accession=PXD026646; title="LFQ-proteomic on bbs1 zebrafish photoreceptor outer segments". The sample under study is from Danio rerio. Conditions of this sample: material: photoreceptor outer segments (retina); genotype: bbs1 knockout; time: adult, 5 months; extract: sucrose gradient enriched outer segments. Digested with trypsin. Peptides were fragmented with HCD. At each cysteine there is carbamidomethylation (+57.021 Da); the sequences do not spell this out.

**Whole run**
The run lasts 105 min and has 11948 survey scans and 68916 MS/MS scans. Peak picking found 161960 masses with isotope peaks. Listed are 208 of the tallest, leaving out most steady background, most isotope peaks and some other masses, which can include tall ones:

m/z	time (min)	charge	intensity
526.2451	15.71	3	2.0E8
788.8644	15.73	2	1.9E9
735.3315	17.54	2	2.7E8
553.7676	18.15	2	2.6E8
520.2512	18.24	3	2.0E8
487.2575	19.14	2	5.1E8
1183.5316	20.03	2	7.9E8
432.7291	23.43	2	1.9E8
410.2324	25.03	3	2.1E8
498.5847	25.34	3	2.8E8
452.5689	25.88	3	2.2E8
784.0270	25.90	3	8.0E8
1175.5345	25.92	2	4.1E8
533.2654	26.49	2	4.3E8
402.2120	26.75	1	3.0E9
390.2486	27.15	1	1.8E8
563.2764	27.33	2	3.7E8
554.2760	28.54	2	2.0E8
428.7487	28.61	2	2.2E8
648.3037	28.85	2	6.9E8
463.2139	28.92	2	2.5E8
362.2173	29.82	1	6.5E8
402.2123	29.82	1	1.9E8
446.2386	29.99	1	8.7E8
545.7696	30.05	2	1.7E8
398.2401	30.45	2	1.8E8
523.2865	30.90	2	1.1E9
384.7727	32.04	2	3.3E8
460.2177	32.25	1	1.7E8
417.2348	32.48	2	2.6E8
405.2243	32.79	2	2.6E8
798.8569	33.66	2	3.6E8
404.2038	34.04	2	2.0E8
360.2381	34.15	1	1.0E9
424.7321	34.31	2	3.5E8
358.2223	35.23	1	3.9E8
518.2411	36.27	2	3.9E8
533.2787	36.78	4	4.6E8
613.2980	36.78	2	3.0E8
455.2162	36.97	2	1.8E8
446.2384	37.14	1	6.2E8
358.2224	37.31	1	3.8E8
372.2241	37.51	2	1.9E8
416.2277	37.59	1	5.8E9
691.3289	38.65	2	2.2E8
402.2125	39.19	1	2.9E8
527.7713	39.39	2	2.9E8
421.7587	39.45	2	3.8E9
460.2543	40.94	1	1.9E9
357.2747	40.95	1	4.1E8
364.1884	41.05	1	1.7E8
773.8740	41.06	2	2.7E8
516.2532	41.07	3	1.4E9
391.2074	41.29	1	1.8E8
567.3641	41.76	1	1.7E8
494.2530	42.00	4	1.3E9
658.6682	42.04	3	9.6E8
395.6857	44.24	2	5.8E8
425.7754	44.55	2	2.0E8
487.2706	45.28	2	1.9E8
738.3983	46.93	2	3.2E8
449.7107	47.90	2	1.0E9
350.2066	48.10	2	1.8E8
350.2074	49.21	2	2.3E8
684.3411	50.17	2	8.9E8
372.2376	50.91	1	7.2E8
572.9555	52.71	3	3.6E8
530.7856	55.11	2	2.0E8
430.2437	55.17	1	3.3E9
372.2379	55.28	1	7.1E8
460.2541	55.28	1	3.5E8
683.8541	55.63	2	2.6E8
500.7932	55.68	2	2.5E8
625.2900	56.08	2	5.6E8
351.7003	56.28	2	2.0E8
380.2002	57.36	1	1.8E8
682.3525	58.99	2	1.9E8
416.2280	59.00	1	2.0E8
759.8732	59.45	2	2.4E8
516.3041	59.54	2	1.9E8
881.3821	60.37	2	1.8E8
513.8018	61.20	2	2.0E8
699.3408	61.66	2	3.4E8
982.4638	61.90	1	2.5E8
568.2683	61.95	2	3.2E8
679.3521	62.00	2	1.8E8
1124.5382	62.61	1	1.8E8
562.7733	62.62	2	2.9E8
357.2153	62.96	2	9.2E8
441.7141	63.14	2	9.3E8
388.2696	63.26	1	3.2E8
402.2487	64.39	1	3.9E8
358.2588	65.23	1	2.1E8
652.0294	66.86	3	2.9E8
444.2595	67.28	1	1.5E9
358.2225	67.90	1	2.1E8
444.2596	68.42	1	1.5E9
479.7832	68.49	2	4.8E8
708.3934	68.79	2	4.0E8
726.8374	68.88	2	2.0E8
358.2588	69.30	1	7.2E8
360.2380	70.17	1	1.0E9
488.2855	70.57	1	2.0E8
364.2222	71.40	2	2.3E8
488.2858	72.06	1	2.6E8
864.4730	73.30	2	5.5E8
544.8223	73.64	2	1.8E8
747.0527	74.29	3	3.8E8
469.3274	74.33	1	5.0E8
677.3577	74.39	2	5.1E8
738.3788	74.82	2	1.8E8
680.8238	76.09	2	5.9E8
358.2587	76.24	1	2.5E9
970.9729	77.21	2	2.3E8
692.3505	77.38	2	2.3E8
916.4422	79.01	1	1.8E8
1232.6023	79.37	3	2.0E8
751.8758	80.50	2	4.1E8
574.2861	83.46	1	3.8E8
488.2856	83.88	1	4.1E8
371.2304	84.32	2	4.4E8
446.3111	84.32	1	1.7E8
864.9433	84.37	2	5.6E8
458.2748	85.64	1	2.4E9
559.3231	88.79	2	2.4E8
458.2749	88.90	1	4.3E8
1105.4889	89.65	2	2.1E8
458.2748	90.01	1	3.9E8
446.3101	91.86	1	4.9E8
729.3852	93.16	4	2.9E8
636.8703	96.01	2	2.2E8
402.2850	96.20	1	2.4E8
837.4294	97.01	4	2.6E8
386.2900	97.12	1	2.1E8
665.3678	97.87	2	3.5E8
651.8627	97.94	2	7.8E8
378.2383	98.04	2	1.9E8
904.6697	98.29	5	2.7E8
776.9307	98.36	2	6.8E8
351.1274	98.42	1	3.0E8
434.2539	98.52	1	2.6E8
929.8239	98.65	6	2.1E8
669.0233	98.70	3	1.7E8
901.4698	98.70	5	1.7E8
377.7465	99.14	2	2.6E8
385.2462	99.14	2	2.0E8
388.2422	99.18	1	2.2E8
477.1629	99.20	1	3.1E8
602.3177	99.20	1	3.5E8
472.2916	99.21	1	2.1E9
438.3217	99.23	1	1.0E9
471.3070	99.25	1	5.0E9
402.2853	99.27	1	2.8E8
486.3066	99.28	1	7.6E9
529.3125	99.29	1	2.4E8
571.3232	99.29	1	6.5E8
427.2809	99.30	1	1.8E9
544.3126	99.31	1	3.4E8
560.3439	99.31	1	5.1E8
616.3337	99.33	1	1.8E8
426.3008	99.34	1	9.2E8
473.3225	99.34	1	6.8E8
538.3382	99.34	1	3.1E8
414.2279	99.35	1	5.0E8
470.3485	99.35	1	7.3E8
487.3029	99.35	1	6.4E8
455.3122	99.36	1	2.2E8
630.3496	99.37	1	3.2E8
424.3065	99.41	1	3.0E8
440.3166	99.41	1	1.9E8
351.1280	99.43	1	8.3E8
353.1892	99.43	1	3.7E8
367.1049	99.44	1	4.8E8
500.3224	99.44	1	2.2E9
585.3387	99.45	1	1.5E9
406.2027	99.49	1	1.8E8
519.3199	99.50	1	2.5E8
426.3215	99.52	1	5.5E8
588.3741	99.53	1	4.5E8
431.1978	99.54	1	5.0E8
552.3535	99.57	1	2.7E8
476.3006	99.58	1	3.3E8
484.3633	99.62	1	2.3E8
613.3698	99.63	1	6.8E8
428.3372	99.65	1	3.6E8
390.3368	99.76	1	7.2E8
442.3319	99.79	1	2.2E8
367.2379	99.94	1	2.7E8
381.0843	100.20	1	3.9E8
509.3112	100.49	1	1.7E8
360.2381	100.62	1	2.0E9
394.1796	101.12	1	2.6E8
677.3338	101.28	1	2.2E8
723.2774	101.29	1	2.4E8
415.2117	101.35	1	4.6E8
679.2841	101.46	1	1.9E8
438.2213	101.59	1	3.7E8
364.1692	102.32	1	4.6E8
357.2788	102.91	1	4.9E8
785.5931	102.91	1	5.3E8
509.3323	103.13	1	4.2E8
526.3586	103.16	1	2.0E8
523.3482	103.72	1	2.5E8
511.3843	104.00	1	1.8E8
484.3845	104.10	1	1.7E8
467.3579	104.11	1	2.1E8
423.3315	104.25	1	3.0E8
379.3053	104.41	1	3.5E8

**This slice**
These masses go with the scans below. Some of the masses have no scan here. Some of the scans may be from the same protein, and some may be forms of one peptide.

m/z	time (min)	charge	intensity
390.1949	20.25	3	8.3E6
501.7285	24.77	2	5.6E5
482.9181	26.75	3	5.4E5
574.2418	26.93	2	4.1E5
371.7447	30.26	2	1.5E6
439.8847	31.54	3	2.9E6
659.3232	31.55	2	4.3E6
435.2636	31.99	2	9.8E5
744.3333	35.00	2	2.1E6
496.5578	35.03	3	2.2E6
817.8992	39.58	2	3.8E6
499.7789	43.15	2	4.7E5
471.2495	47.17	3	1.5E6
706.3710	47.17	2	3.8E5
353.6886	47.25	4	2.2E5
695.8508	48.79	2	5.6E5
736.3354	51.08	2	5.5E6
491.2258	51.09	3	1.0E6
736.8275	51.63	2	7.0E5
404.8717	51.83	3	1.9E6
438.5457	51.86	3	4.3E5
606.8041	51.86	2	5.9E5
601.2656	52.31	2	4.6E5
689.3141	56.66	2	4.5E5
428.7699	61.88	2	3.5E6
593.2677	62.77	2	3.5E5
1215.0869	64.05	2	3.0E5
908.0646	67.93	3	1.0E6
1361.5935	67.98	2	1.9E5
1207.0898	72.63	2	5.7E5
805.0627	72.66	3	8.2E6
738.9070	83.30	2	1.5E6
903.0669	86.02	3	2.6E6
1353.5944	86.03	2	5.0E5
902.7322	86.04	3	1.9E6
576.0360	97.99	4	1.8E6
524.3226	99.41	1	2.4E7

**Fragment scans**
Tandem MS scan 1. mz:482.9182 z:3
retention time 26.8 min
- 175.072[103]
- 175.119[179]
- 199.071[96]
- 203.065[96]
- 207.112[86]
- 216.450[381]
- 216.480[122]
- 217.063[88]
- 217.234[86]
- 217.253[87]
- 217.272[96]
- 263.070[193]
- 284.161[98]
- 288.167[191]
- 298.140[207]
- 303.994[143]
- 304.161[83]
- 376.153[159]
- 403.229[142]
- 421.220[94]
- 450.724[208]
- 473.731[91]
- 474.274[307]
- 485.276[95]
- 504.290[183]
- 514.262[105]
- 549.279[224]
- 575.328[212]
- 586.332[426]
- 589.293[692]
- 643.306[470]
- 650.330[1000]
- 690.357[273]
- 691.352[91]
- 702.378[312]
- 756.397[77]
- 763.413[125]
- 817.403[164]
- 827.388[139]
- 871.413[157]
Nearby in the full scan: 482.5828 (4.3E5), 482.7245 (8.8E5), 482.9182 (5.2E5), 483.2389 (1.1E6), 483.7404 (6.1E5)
First choice: DRLEELDANSRK via the M+1 peak 0.99
Peak identities: 288.167 [y5++] | 504.290 [y4] | 514.262 [b4] | 575.328 [y5] | 643.306 [b5] | 650.330 [b11++] | 690.357 [y6] | 756.397 [b6] | 871.413 [b7]

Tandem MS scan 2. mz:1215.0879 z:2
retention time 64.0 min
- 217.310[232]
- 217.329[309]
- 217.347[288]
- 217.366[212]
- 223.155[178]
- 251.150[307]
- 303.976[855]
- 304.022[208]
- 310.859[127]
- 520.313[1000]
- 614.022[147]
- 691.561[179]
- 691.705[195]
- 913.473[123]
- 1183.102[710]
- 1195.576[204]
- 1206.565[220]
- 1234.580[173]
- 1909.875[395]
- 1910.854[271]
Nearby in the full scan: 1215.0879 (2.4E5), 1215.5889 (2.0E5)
First choice: HIIM(ox)EQGQEILQGDEGDPYLK 0.60
Peak identities: 223.155 [a2] | 251.150 [b2] | 520.313 [y4] | 1195.576 [b10] | 1206.565 [precursor-NH3++] | 1234.580 [y11] | 1909.875 [b17]

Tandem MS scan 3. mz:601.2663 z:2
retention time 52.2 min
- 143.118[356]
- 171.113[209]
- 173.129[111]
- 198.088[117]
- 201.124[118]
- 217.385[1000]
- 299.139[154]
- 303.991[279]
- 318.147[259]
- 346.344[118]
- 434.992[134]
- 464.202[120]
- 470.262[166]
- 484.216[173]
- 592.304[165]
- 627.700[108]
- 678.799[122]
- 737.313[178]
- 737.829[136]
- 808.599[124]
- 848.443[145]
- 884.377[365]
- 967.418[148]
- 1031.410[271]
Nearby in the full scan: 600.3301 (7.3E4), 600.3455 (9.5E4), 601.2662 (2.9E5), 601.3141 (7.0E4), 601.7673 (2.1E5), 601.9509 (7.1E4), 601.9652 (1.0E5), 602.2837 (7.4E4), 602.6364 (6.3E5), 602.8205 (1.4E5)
First choice: AVM(ox)FCLSDDK 0.90
Peak identities: 143.118 [a2] | 171.113 [b2] | 318.147 [b3] | 464.202 [y4] | 737.313 [y6] | 884.377 [y7] | 967.418 [y8-CH4SO] | 1031.410 [y8]

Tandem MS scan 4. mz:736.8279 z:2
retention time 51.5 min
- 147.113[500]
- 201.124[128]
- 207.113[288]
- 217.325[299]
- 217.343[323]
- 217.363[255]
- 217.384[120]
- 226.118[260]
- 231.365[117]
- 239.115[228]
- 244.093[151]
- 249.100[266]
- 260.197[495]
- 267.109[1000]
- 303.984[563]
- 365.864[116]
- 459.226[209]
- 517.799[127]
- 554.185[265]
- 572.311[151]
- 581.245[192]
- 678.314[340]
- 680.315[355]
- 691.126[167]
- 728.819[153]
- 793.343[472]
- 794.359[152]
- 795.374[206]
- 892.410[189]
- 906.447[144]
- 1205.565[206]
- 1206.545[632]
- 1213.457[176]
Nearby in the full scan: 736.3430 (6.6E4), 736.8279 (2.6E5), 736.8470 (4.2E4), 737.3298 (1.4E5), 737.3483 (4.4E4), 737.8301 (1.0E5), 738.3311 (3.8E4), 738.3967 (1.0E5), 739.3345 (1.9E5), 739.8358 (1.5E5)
First choice: HEWQVN(deam)GMDDIK 0.90
Peak identities: 147.113 [y1] | 239.115 [a2] | 249.100 [b2-H2O] | 260.197 [y2] | 267.109 [b2] | 581.245 [b4] | 678.314 [y6] | 680.315 [b5] | 793.343 [y7] | 892.410 [y8] | 1206.545 [y10] | 1213.457 [b10]

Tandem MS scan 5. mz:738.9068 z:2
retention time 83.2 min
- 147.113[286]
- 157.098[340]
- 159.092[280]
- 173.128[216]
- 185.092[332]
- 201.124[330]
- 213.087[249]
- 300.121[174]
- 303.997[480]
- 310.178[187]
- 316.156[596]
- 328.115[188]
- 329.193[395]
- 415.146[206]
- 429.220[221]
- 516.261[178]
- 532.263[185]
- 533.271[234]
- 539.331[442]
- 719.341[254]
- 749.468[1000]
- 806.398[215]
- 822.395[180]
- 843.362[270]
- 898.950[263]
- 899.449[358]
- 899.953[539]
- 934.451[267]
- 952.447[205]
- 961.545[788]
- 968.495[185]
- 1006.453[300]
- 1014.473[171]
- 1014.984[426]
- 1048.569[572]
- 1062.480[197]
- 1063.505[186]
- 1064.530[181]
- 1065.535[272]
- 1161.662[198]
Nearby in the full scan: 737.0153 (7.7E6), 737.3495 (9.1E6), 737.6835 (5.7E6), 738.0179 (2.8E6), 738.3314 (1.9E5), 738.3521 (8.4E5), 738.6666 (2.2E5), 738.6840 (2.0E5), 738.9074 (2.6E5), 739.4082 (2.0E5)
First choice: SLDISPDPIPIPGR 0.99
Peak identities: 173.128 [a2] | 201.124 [b2] | 300.121 [internal SPD] | 329.193 [y3] | 516.261 [b5] | 539.331 [y5] | 749.468 [y7] | 961.545 [y9] | 1048.569 [y10] | 1161.662 [y11]

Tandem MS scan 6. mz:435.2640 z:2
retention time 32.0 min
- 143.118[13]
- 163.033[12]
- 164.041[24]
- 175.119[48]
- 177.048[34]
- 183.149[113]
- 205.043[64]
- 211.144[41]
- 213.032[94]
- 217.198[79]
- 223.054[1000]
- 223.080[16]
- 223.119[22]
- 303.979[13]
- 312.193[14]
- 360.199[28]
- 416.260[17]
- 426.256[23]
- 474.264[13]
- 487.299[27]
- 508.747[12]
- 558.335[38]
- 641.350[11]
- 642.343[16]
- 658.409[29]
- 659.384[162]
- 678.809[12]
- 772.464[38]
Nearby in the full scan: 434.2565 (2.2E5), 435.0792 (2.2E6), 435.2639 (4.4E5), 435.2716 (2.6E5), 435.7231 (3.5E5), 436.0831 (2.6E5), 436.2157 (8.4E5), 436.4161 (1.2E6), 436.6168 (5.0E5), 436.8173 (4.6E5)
First choice: PLTAAAVAR 0.80; else PITINVGR 0.20
Peak identities (best match): 175.119 [y1] | 183.149 [a2] | 211.144 [b2] | 312.193 [b3] | 416.260 [y4] | 426.256 [precursor-H2O++] | 487.299 [y5] | 558.335 [y6] | 659.384 [y7] | 772.464 [y8]

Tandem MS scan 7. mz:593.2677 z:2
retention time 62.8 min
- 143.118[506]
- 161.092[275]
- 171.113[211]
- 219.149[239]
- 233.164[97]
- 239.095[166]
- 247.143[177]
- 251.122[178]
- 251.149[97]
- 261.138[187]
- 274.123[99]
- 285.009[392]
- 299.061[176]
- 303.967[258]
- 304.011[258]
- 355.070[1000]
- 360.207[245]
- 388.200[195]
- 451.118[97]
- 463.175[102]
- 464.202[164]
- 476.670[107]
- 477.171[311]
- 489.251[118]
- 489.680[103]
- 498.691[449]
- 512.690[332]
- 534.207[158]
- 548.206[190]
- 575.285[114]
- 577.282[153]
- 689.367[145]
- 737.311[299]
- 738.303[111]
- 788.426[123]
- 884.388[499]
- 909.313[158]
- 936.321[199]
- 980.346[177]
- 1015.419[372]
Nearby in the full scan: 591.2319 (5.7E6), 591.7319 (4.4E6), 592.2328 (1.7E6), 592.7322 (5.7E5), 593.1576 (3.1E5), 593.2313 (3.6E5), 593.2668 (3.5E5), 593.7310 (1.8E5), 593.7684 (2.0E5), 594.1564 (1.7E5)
Against scan 3, the neutral mass is about 16.00 Da lighter. Shared peaks include scan 3's b2, y4, y6 and y7. Moved by the same mass: scan 3's y8 to 1015.419.
First choice: AVMFCLSDDK 0.99
Peak identities: 143.118 [a2] | 171.113 [b2] | 464.202 [y4] | 577.282 [y5] | 737.311 [y6] | 884.388 [y7] | 1015.419 [y8]

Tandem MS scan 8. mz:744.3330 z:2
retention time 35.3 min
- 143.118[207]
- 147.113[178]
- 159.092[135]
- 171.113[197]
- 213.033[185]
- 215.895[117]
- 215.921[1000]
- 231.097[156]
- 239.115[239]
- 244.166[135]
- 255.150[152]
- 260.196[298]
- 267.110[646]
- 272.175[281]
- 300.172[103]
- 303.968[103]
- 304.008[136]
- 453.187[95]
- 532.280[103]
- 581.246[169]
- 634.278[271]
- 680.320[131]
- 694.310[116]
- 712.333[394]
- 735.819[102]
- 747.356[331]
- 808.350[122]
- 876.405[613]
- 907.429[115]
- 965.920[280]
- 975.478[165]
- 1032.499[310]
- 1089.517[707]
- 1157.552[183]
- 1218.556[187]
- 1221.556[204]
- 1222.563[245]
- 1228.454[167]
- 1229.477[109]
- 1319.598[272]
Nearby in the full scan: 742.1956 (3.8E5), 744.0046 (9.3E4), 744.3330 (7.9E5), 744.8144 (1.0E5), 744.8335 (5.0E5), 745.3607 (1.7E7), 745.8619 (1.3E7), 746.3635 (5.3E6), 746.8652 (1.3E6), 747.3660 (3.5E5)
Compared with scan 4, the neutral mass is about 15.01 Da heavier. Recurring here: scan 4's b2, b4, b5, y1 and y2. Shifted by that mass: scan 4's b10 to 1228.454, y7 to 808.350, y8 to 907.429, y10 to 1221.556.
First choice: HEWQVNGM(ox)DDIK 0.99
Peak identities: 147.113 [y1] | 159.092 [Imm-W] | 239.115 [a2] | 260.196 [y2] | 267.110 [b2] | 453.187 [b3] | 581.246 [b4] | 680.320 [b5] | 694.310 [y6] | 712.333 [precursor-CH4SO++] | 735.819 [precursor-NH3++] | 808.350 [y7] | 907.429 [y8] | 1157.552 [y10-CH4SO] | 1221.556 [y10] | 1222.563 [y10 iso1] | 1228.454 [b10]

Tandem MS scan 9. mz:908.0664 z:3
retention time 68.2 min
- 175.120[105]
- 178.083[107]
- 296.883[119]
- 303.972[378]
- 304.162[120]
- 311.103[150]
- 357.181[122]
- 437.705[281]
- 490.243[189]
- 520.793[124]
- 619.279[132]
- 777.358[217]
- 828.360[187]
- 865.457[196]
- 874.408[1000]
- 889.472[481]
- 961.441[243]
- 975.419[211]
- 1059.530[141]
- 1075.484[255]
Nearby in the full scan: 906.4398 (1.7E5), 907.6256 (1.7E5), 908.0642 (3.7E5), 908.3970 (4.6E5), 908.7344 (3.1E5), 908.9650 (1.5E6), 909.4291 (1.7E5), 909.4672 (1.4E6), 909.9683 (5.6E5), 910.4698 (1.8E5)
First choice: LDQAAEEAM(ox)VSELDENSPGTEWER 0.90
Peak identities: 175.120 [y1] | 304.162 [y2] | 357.181 [b3] | 437.705 [y7++] | 490.243 [y3] | 619.279 [y4] | 777.358 [y6] | 874.408 [y7] | 961.441 [y8] | 975.419 [b9] | 1075.484 [y9]

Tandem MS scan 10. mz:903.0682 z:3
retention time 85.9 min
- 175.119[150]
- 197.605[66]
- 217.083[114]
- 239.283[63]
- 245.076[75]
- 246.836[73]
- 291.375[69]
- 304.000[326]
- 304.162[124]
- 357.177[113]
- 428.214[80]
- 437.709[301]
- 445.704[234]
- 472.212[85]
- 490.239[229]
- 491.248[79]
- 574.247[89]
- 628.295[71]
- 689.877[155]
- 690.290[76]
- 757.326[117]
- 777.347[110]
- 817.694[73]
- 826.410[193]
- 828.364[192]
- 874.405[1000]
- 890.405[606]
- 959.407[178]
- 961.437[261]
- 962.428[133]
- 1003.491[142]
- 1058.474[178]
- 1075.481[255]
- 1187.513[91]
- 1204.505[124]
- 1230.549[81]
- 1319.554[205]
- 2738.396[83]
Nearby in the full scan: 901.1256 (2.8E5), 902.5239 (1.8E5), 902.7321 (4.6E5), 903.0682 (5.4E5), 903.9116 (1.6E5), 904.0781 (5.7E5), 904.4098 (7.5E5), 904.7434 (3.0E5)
First choice: LDQAAEEAMVSELDENSPGTEWER via the M+1 peak 0.99
Peak identities: 175.119 [y1] | 217.083 [internal SE] | 245.076 [internal DE] | 304.162 [y2] | 357.177 [b3] | 428.214 [b4] | 437.709 [y7++] | 472.212 [y8-H2O++] | 490.239 [y3] | 628.295 [b6] | 757.326 [b7] | 777.347 [y6] | 828.364 [b8] | 874.405 [y7] | 959.407 [b9] | 961.437 [y8] | 1058.474 [b10] | 1075.481 [y9] | 1187.513 [y10-NH3] | 1204.505 [y10] | 1230.549 [y22-H2O++] | 1319.554 [y11]

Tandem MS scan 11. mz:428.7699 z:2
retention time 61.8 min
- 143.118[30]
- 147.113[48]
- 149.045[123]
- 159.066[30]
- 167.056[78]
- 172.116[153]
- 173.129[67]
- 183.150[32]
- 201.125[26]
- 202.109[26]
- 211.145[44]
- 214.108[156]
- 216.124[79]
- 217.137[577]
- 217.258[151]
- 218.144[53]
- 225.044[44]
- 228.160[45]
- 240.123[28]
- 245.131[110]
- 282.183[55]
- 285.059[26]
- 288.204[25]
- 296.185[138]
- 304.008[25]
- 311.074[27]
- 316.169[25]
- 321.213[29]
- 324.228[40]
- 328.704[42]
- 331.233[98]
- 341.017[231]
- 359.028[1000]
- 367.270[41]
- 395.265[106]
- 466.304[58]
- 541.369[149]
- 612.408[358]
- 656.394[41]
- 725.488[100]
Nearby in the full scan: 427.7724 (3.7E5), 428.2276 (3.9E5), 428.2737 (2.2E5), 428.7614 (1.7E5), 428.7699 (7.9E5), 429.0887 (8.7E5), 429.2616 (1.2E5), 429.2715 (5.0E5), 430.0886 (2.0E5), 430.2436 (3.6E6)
First choice: MIAPILAK 0.99
Peak identities: 147.113 [y1] | 201.125 [y2-NH3] | 217.137 [a2] | 245.131 [b2] | 282.183 [internal IAP] | 316.169 [b3] | 324.228 [internal PIL] | 331.233 [y3] | 395.265 [internal IAPI] | 541.369 [y5] | 612.408 [y6] | 725.488 [y7]

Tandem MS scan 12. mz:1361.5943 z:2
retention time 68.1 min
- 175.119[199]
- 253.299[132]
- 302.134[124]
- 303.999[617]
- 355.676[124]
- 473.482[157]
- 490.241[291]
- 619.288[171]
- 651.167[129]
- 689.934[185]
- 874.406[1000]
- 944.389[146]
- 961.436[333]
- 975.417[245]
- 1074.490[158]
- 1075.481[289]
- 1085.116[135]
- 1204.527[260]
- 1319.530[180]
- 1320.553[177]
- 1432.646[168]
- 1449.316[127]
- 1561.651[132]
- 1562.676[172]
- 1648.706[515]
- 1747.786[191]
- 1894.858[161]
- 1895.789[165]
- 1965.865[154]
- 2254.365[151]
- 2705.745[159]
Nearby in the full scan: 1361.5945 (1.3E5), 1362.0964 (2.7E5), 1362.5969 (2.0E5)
Same neutral mass as scan 9, in a different charge state and at about the same time. Recurring here: that scan's b9, y1, y3, y4, y7, y8 and y9.
First choice: LDQAAEEAM(ox)VSELDENSPGTEWER 0.99
Peak identities: 175.119 [y1] | 490.241 [y3] | 619.288 [y4] | 874.406 [y7] | 961.436 [y8] | 975.417 [b9] | 1074.490 [b10] | 1075.481 [y9] | 1204.527 [y10] | 1319.530 [y11] | 1432.646 [y12] | 1561.651 [y13] | 1648.706 [y14] | 1747.786 [y15] | 1965.865 [y17]

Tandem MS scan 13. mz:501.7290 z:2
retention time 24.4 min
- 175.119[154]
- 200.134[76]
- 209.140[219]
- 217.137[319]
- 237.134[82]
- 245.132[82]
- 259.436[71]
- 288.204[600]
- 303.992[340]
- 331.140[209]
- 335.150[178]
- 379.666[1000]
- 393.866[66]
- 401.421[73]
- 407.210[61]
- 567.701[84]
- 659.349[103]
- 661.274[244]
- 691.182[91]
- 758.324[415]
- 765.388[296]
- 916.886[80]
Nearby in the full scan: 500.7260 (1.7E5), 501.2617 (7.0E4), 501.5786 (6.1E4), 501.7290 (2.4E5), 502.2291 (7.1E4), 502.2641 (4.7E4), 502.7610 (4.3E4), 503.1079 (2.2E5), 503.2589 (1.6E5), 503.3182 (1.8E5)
First choice: MLPPNDCR 0.98
Peak identities: 175.119 [y1] | 217.137 [a2] | 245.132 [b2] | 331.140 [y5++] | 335.150 [y2] | 379.666 [y6++] | 661.274 [y5] | 758.324 [y6]

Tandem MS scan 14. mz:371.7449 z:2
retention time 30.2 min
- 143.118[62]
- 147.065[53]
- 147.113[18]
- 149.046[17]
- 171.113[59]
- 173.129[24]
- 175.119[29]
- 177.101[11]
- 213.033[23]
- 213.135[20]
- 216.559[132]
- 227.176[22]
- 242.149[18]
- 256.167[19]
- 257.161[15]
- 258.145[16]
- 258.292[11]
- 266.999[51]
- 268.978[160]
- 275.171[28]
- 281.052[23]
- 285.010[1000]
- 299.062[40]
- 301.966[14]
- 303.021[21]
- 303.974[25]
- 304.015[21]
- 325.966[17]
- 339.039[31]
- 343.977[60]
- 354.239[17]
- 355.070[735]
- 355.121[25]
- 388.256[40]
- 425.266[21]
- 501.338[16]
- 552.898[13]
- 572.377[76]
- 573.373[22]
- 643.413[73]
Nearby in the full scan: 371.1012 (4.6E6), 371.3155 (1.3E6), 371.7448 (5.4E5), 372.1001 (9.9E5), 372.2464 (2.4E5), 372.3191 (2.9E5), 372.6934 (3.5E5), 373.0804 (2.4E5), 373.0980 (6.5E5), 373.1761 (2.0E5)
First choice: IGALIQK 0.45; else LGALLQK 0.45
Peak identities (best match): 143.118 [a2] | 147.113 [y1] | 171.113 [b2] | 242.149 [b3] | 257.161 [y2-H2O] | 258.145 [y2-NH3] | 275.171 [y2] | 388.256 [y3] | 501.338 [y4] | 572.377 [y5]

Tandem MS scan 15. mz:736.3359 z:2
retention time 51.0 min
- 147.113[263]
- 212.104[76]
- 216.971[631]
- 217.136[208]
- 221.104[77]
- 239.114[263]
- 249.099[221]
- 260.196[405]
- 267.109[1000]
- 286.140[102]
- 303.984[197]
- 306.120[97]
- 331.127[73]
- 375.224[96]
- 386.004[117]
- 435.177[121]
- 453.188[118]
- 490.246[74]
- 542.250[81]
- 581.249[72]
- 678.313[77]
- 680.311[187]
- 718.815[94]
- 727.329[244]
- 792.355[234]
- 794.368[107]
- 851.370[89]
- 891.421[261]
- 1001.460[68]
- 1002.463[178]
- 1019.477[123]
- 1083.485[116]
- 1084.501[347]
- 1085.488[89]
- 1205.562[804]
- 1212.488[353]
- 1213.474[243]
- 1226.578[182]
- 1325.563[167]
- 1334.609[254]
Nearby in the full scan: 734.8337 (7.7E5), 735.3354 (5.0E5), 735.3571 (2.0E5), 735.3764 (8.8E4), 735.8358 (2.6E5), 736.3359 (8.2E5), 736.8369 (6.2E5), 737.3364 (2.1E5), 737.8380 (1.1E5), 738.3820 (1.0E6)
Against scan 4, the neutral mass is about 0.98 Da lighter. Shared peaks include scan 4's b2, b4, b5, y1, y2 and y6. Moved by the same mass: that scan's b10 to 1212.488, y7 to 792.355, y8 to 891.421, y10 to 1205.562.
First choice: HEWQVNGMDDIK 0.99
Peak identities: 147.113 [y1] | 239.114 [a2] | 249.099 [b2-H2O] | 260.196 [y2] | 267.109 [b2] | 375.224 [y3] | 435.177 [b3-H2O] | 453.188 [b3] | 490.246 [y4] | 581.249 [b4] | 678.313 [y6] | 680.311 [b5] | 727.329 [precursor-H2O++] | 792.355 [y7] | 794.368 [b6] | 851.370 [b7] | 891.421 [y8] | 1001.460 [y9-H2O] | 1002.463 [y9-NH3] | 1019.477 [y9] | 1205.562 [y10] | 1212.488 [b10] | 1325.563 [b11] | 1334.609 [y11]

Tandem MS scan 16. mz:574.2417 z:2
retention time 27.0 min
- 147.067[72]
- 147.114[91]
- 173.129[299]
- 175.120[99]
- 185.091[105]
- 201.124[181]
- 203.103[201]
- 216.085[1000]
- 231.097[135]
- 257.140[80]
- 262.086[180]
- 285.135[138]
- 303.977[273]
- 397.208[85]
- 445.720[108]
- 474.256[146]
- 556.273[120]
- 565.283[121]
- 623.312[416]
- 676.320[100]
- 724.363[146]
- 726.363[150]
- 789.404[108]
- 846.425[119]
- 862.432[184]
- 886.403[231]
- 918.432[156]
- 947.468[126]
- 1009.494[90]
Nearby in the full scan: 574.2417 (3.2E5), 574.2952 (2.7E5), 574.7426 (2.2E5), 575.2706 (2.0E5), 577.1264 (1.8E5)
First choice: TCCTLDYSK 0.90
Peak identities: 147.114 [y1] | 262.086 [b2] | 397.208 [y3] | 726.363 [y6] | 886.403 [y7]

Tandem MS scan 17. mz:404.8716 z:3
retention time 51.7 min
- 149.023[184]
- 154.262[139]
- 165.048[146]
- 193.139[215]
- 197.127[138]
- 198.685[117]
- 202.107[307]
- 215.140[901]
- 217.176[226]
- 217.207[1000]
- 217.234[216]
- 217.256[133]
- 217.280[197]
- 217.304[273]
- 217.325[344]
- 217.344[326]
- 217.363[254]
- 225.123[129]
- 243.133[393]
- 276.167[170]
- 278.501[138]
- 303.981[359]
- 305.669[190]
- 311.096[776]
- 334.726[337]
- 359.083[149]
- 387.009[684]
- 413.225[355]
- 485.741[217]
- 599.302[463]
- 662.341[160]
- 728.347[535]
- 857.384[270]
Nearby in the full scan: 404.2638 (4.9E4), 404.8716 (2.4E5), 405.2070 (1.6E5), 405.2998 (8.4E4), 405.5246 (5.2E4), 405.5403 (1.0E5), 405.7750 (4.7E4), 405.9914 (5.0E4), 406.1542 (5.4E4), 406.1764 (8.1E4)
First choice: LELEEWHTR 0.99
Peak identities: 215.140 [a2] | 225.123 [b2-H2O] | 243.133 [b2] | 276.167 [y2] | 413.225 [y3] | 485.741 [y7++] | 599.302 [y4] | 728.347 [y5] | 857.384 [y6]

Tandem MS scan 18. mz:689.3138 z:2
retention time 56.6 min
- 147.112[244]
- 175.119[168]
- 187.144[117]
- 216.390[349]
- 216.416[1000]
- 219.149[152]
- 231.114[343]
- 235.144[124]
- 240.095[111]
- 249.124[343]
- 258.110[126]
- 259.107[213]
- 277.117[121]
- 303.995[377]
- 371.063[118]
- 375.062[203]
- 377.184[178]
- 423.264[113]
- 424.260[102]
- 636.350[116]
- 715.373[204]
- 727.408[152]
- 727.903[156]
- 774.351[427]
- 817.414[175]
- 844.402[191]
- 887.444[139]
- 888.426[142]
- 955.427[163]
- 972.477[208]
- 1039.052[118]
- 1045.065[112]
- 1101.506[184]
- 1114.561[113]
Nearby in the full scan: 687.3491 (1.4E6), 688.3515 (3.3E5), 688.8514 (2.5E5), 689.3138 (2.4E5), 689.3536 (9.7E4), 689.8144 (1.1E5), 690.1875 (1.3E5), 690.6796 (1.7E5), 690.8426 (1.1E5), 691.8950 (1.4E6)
First choice: EFEQEEYYLK 0.99
Peak identities: 147.112 [y1] | 249.124 [a2] | 259.107 [b2-H2O] | 277.117 [b2] | 423.264 [y3] | 715.373 [y5] | 844.402 [y6] | 955.427 [y7-NH3] | 972.477 [y7] | 1101.506 [y8]

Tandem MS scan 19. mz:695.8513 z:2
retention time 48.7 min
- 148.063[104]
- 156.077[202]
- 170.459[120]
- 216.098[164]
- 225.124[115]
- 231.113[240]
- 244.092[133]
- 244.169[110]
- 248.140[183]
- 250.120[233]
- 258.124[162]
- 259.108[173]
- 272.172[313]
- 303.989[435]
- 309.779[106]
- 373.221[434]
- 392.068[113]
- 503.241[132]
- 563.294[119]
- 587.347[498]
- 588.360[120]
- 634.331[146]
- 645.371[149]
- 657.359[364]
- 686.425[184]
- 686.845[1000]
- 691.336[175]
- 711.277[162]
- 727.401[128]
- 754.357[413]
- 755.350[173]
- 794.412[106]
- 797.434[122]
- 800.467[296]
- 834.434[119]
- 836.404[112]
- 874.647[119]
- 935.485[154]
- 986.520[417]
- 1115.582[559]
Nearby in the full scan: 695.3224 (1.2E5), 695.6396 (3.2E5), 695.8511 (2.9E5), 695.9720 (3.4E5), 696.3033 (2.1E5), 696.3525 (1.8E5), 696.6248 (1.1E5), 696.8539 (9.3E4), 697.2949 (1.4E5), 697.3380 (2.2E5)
First choice: QFEGENVTITPR 0.99
Peak identities: 216.098 [internal EN-CO] | 244.092 [internal EN] | 248.140 [a2] | 258.124 [b2-H2O] | 259.108 [b2-NH3] | 272.172 [y2] | 373.221 [y3] | 587.347 [y5] | 686.425 [y6] | 686.845 [precursor-H2O++] | 800.467 [y7] | 986.520 [y9] | 1115.582 [y10]

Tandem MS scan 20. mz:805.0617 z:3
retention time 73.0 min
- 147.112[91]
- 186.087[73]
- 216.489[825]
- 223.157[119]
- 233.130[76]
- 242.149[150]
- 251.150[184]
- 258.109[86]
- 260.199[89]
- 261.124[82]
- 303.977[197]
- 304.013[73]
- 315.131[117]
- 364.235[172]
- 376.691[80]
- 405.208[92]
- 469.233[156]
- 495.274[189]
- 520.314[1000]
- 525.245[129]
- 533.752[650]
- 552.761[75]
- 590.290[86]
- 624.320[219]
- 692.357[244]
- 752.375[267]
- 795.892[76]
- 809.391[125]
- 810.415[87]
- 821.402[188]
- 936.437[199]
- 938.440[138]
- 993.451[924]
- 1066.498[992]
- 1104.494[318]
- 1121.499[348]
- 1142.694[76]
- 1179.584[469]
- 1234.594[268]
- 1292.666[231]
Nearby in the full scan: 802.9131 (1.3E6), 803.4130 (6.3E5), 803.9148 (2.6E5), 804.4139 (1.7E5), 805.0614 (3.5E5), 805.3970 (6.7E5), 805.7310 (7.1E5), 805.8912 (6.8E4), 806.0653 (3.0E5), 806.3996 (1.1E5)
First choice: HIIMEQGQEILQGDEGDPYLK 0.99
Peak identities: 147.112 [y1] | 186.087 [internal QG] | 223.157 [a2] | 233.130 [internal PY-CO] | 242.149 [internal LQ] | 251.150 [b2] | 258.109 [internal EQ] | 260.199 [y2] | 261.124 [internal PY] | 315.131 [internal EQG] | 364.235 [b3] | 376.691 [b6++] | 405.208 [b7++] | 469.233 [b8++] | 495.274 [b4] | 520.314 [y4] | 525.245 [b9-NH3++] | 533.752 [b9++] | 590.290 [b10++] | 624.320 [b5] | 692.357 [y6] | 752.375 [b6] | 809.391 [b7] | 821.402 [y7] | 936.437 [y8] | 938.440 [b17-H2O++] | 993.451 [y9] | 1066.498 [b9] | 1104.494 [y10-NH3] | 1121.499 [y10] | 1179.584 [b10] | 1234.594 [y11] | 1292.666 [b11]

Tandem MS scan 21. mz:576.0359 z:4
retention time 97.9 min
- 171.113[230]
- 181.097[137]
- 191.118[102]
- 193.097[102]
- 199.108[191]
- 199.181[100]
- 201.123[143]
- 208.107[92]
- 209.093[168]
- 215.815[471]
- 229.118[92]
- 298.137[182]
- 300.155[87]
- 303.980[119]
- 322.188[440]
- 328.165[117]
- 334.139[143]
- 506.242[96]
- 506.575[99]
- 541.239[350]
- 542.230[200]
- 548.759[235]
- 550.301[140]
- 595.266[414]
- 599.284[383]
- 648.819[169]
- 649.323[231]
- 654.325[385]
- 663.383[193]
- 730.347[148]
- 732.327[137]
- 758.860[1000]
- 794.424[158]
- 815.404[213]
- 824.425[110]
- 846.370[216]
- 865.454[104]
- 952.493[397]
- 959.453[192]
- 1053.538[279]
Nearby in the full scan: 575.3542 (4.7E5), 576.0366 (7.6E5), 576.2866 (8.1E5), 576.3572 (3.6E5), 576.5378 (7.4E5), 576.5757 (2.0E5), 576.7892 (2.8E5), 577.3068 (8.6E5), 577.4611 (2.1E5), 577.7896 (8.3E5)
First choice: QPFADLIGYVTHINHPCYR 0.99
Peak identities: 171.113 [internal IG] | 201.123 [internal VT] | 208.107 [b2-H2O] | 209.093 [b2-NH3] | 229.118 [internal DL] | 298.137 [y4++] | 300.155 [internal ADL] | 334.139 [internal FAD] | 506.242 [y12+++] | 506.575 [y12+++ iso1] | 541.239 [b5-H2O] | 542.230 [b5-NH3] | 548.759 [y8++] | 595.266 [y4] | 599.284 [y9++] | 648.819 [y10++] | 649.323 [y10++ iso1] | 654.325 [b6-H2O] | 730.347 [y11++] | 732.327 [y5] | 758.860 [y12++] | 815.404 [y13++] | 824.425 [b8-H2O] | 846.370 [y6] | 959.453 [y7]

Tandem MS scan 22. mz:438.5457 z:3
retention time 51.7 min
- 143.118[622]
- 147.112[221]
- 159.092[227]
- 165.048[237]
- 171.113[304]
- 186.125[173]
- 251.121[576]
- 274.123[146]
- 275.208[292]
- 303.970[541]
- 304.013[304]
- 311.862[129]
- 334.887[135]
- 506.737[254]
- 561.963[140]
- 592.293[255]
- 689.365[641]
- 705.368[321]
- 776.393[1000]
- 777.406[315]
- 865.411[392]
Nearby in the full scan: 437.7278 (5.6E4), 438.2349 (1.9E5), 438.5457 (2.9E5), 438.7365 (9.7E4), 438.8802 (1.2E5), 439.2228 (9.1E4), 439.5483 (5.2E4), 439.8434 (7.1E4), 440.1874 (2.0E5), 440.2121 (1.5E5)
Relative to scan 7, the neutral mass is about 128.09 Da heavier. The peaks in common include that scan's b2. Moved by the same mass: that scan's y4 to 592.293 (y5 here), y5 to 705.368 (y6 here), y6 to 865.411 (y7 here).
First choice: AVMFCLSDDKK 0.99
Peak identities: 143.118 [a2] | 147.112 [y1] | 171.113 [b2] | 275.208 [y2] | 506.737 [y8++] | 592.293 [y5] | 705.368 [y6] | 865.411 [y7]

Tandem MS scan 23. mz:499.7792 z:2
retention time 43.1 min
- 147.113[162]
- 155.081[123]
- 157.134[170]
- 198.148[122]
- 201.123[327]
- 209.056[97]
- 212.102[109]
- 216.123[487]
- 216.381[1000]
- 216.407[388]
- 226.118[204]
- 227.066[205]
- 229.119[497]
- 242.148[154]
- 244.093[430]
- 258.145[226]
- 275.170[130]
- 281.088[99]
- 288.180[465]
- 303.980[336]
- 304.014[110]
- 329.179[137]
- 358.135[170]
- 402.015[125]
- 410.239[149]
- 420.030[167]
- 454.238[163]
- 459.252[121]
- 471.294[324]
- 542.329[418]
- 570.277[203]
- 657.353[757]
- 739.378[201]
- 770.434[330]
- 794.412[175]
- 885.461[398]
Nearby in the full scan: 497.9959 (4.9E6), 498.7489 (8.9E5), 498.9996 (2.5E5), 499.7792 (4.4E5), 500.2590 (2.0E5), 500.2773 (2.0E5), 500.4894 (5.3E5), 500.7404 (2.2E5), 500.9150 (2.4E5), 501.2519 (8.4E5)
First choice: IDLDAPVQK 0.99
Peak identities: 147.113 [y1] | 201.123 [a2] | 229.119 [b2] | 258.145 [y2-NH3] | 275.170 [y2] | 329.179 [y6++] | 471.294 [y4] | 542.329 [y5] | 657.353 [y6] | 770.434 [y7] | 885.461 [y8]

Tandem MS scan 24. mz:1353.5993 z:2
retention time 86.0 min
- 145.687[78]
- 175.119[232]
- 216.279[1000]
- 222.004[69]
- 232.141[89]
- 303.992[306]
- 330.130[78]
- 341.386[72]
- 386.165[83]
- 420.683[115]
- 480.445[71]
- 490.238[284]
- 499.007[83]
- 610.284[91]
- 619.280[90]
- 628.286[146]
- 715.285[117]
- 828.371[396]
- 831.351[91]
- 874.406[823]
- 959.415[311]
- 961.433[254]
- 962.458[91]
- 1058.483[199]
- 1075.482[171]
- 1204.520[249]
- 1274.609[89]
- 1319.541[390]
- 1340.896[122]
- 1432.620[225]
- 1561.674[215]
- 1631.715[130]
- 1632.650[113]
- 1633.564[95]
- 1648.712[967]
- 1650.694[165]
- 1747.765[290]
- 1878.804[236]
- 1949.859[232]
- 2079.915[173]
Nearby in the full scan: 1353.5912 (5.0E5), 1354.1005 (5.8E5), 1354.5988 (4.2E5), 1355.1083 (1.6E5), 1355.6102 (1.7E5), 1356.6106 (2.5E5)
Compared with scan 12, the neutral mass is about 15.99 Da lighter. Shared peaks include scan 12's y8, y9, y10, y11, y12, y13, y14 and y15. Moved by the same mass: scan 12's b9 to 959.415, b10 to 1058.483, y17 to 1949.859.
First choice: LDQAAEEAMVSELDENSPGTEWER 0.99
Peak identities: 175.119 [y1] | 330.130 [internal AEE] | 386.165 [internal DQAA] | 490.238 [y3] | 610.284 [b6-H2O] | 619.280 [y4] | 628.286 [b6] | 828.371 [b8] | 874.406 [y7] | 959.415 [b9] | 961.433 [y8] | 1058.483 [b10] | 1075.482 [y9] | 1204.520 [y10] | 1319.541 [y11] | 1432.620 [y12] | 1561.674 [y13] | 1631.715 [b15] | 1648.712 [y14] | 1747.765 [y15] | 1878.804 [y16] | 1949.859 [y17]

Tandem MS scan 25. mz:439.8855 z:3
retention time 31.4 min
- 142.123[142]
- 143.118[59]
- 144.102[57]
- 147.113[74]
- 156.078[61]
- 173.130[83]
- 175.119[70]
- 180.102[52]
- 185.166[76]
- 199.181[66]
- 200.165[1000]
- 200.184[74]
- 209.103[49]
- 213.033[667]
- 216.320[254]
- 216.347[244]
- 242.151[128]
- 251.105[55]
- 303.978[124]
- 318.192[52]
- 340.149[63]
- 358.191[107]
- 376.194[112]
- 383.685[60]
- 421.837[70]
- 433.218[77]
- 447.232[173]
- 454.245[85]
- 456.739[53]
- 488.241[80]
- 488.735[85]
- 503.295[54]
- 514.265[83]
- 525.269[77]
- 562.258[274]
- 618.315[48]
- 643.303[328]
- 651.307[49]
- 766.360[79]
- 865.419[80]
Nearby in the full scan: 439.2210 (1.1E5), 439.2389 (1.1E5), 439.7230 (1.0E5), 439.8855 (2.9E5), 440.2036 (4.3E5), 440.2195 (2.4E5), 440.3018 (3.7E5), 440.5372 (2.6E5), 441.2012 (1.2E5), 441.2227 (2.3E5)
First choice: DRLEELDANSR 0.99
Peak identities: 175.119 [y1] | 376.194 [y3] | 447.232 [y4] | 514.265 [b4] | 562.258 [y5] | 643.303 [b5]

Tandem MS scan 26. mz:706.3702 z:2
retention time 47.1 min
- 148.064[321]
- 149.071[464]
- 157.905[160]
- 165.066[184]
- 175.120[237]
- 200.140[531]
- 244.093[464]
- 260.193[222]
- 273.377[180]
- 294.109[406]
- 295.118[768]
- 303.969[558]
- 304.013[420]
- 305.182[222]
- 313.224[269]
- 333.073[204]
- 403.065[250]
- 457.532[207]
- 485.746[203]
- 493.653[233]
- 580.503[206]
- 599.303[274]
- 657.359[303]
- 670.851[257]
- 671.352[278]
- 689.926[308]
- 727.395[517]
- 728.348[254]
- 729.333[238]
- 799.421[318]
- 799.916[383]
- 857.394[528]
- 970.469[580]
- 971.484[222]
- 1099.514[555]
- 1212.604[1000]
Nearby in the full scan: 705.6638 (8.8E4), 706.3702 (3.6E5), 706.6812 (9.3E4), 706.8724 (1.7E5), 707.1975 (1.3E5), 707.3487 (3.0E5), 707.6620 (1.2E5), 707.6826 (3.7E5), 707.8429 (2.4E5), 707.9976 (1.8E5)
Compared with scan 17, this peptide measures about 199.13 Da heavier. The peaks in common include scan 17's y4, y5, y6 and y7++.
First choice: AKLELEEWHTR 0.99
Peak identities: 175.120 [y1] | 200.140 [b2] | 313.224 [b3] | 485.746 [y7++] | 599.303 [y4] | 670.851 [y10++] | 671.352 [y10++ iso1] | 728.348 [y5] | 857.394 [y6] | 970.469 [y7] | 1099.514 [y8] | 1212.604 [y9]

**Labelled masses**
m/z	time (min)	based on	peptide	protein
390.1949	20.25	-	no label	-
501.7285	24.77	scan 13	MLPPNDCR	cfl1
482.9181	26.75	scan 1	DRLEELDANSRK via the M+1 peak	clta
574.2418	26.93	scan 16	TCCTLDYSK	rgra
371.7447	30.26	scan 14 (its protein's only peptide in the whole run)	IGALIQK (I or L uncertain)	nbeal1 (rests on one peptide)
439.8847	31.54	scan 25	DRLEELDANSR	clta
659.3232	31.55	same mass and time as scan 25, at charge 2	DRLEELDANSR	clta
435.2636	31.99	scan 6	PLTAAAVAR (uncertain)	lactb, if the peptide is right
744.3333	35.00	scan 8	HEWQVNGM(ox)DDIK	cfl1
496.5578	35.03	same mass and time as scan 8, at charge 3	HEWQVNGM(ox)DDIK	cfl1
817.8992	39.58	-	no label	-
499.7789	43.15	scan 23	IDLDAPVQK	lactb
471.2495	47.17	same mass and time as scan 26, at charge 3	AKLELEEWHTR	clta
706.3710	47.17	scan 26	AKLELEEWHTR	clta
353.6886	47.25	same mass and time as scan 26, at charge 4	AKLELEEWHTR	clta
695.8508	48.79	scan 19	QFEGENVTITPR	lactb
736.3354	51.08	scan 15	HEWQVNGMDDIK	cfl1
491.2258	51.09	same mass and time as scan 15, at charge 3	HEWQVNGMDDIK	cfl1
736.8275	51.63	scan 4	HEWQVN(deam)GMDDIK	cfl1
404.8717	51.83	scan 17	LELEEWHTR	clta
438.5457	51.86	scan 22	AVMFCLSDDKK	cfl1
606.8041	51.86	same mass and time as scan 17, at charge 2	LELEEWHTR	clta
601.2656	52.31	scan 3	AVM(ox)FCLSDDK	cfl1
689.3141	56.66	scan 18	EFEQEEYYLK	lactb
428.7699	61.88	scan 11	MIAPILAK	rgra
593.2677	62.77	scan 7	AVMFCLSDDK	cfl1
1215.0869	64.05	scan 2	HIIM(ox)EQGQEILQGDEGDPYLK (uncertain)	cfl1, if the peptide is right
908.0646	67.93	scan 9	LDQAAEEAM(ox)VSELDENSPGTEWER	clta
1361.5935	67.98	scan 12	LDQAAEEAM(ox)VSELDENSPGTEWER	clta
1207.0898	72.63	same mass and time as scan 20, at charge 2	HIIMEQGQEILQGDEGDPYLK	cfl1
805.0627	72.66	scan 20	HIIMEQGQEILQGDEGDPYLK	cfl1
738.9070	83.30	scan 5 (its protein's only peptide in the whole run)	SLDISPDPIPIPGR	gm2a (rests on one peptide)
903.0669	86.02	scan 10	LDQAAEEAMVSELDENSPGTEWER via the M+1 peak	clta
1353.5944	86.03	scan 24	LDQAAEEAMVSELDENSPGTEWER	clta
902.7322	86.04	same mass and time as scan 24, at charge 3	LDQAAEEAMVSELDENSPGTEWER	clta
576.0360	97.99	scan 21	QPFADLIGYVTHINHPCYR	clta
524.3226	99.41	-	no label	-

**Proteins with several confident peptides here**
- Scans 1, 9, 10, 12, 17, 21, 24, 25 and 26: 6 peptides of Clathrin light chain (clta, Q6P937). These scans cover residues 106-117, 126-136 and 158-200 of its 235 residues.
- Scans 3, 4, 7, 8, 13, 15, 20 and 22: 5 peptides of Cofilin-1 (cfl1, Q6TH32). These scans cover residues 36-67, 71-78 and 130-141 of its 165 residues. Scan 2 may belong here too.
- Scans 11 and 16: 2 peptides of RPE-retinal G protein-coupled receptor (rgra, Q567Y2). These scans cover residues 160-168 and 248-255 of its 295 residues.
- Scans 18, 19 and 23: 3 peptides of Lactamase, beta (lactb, Q503N1). These scans cover residues 180-188, 197-208 and 273-282 of its 536 residues. Scan 6 may belong here too.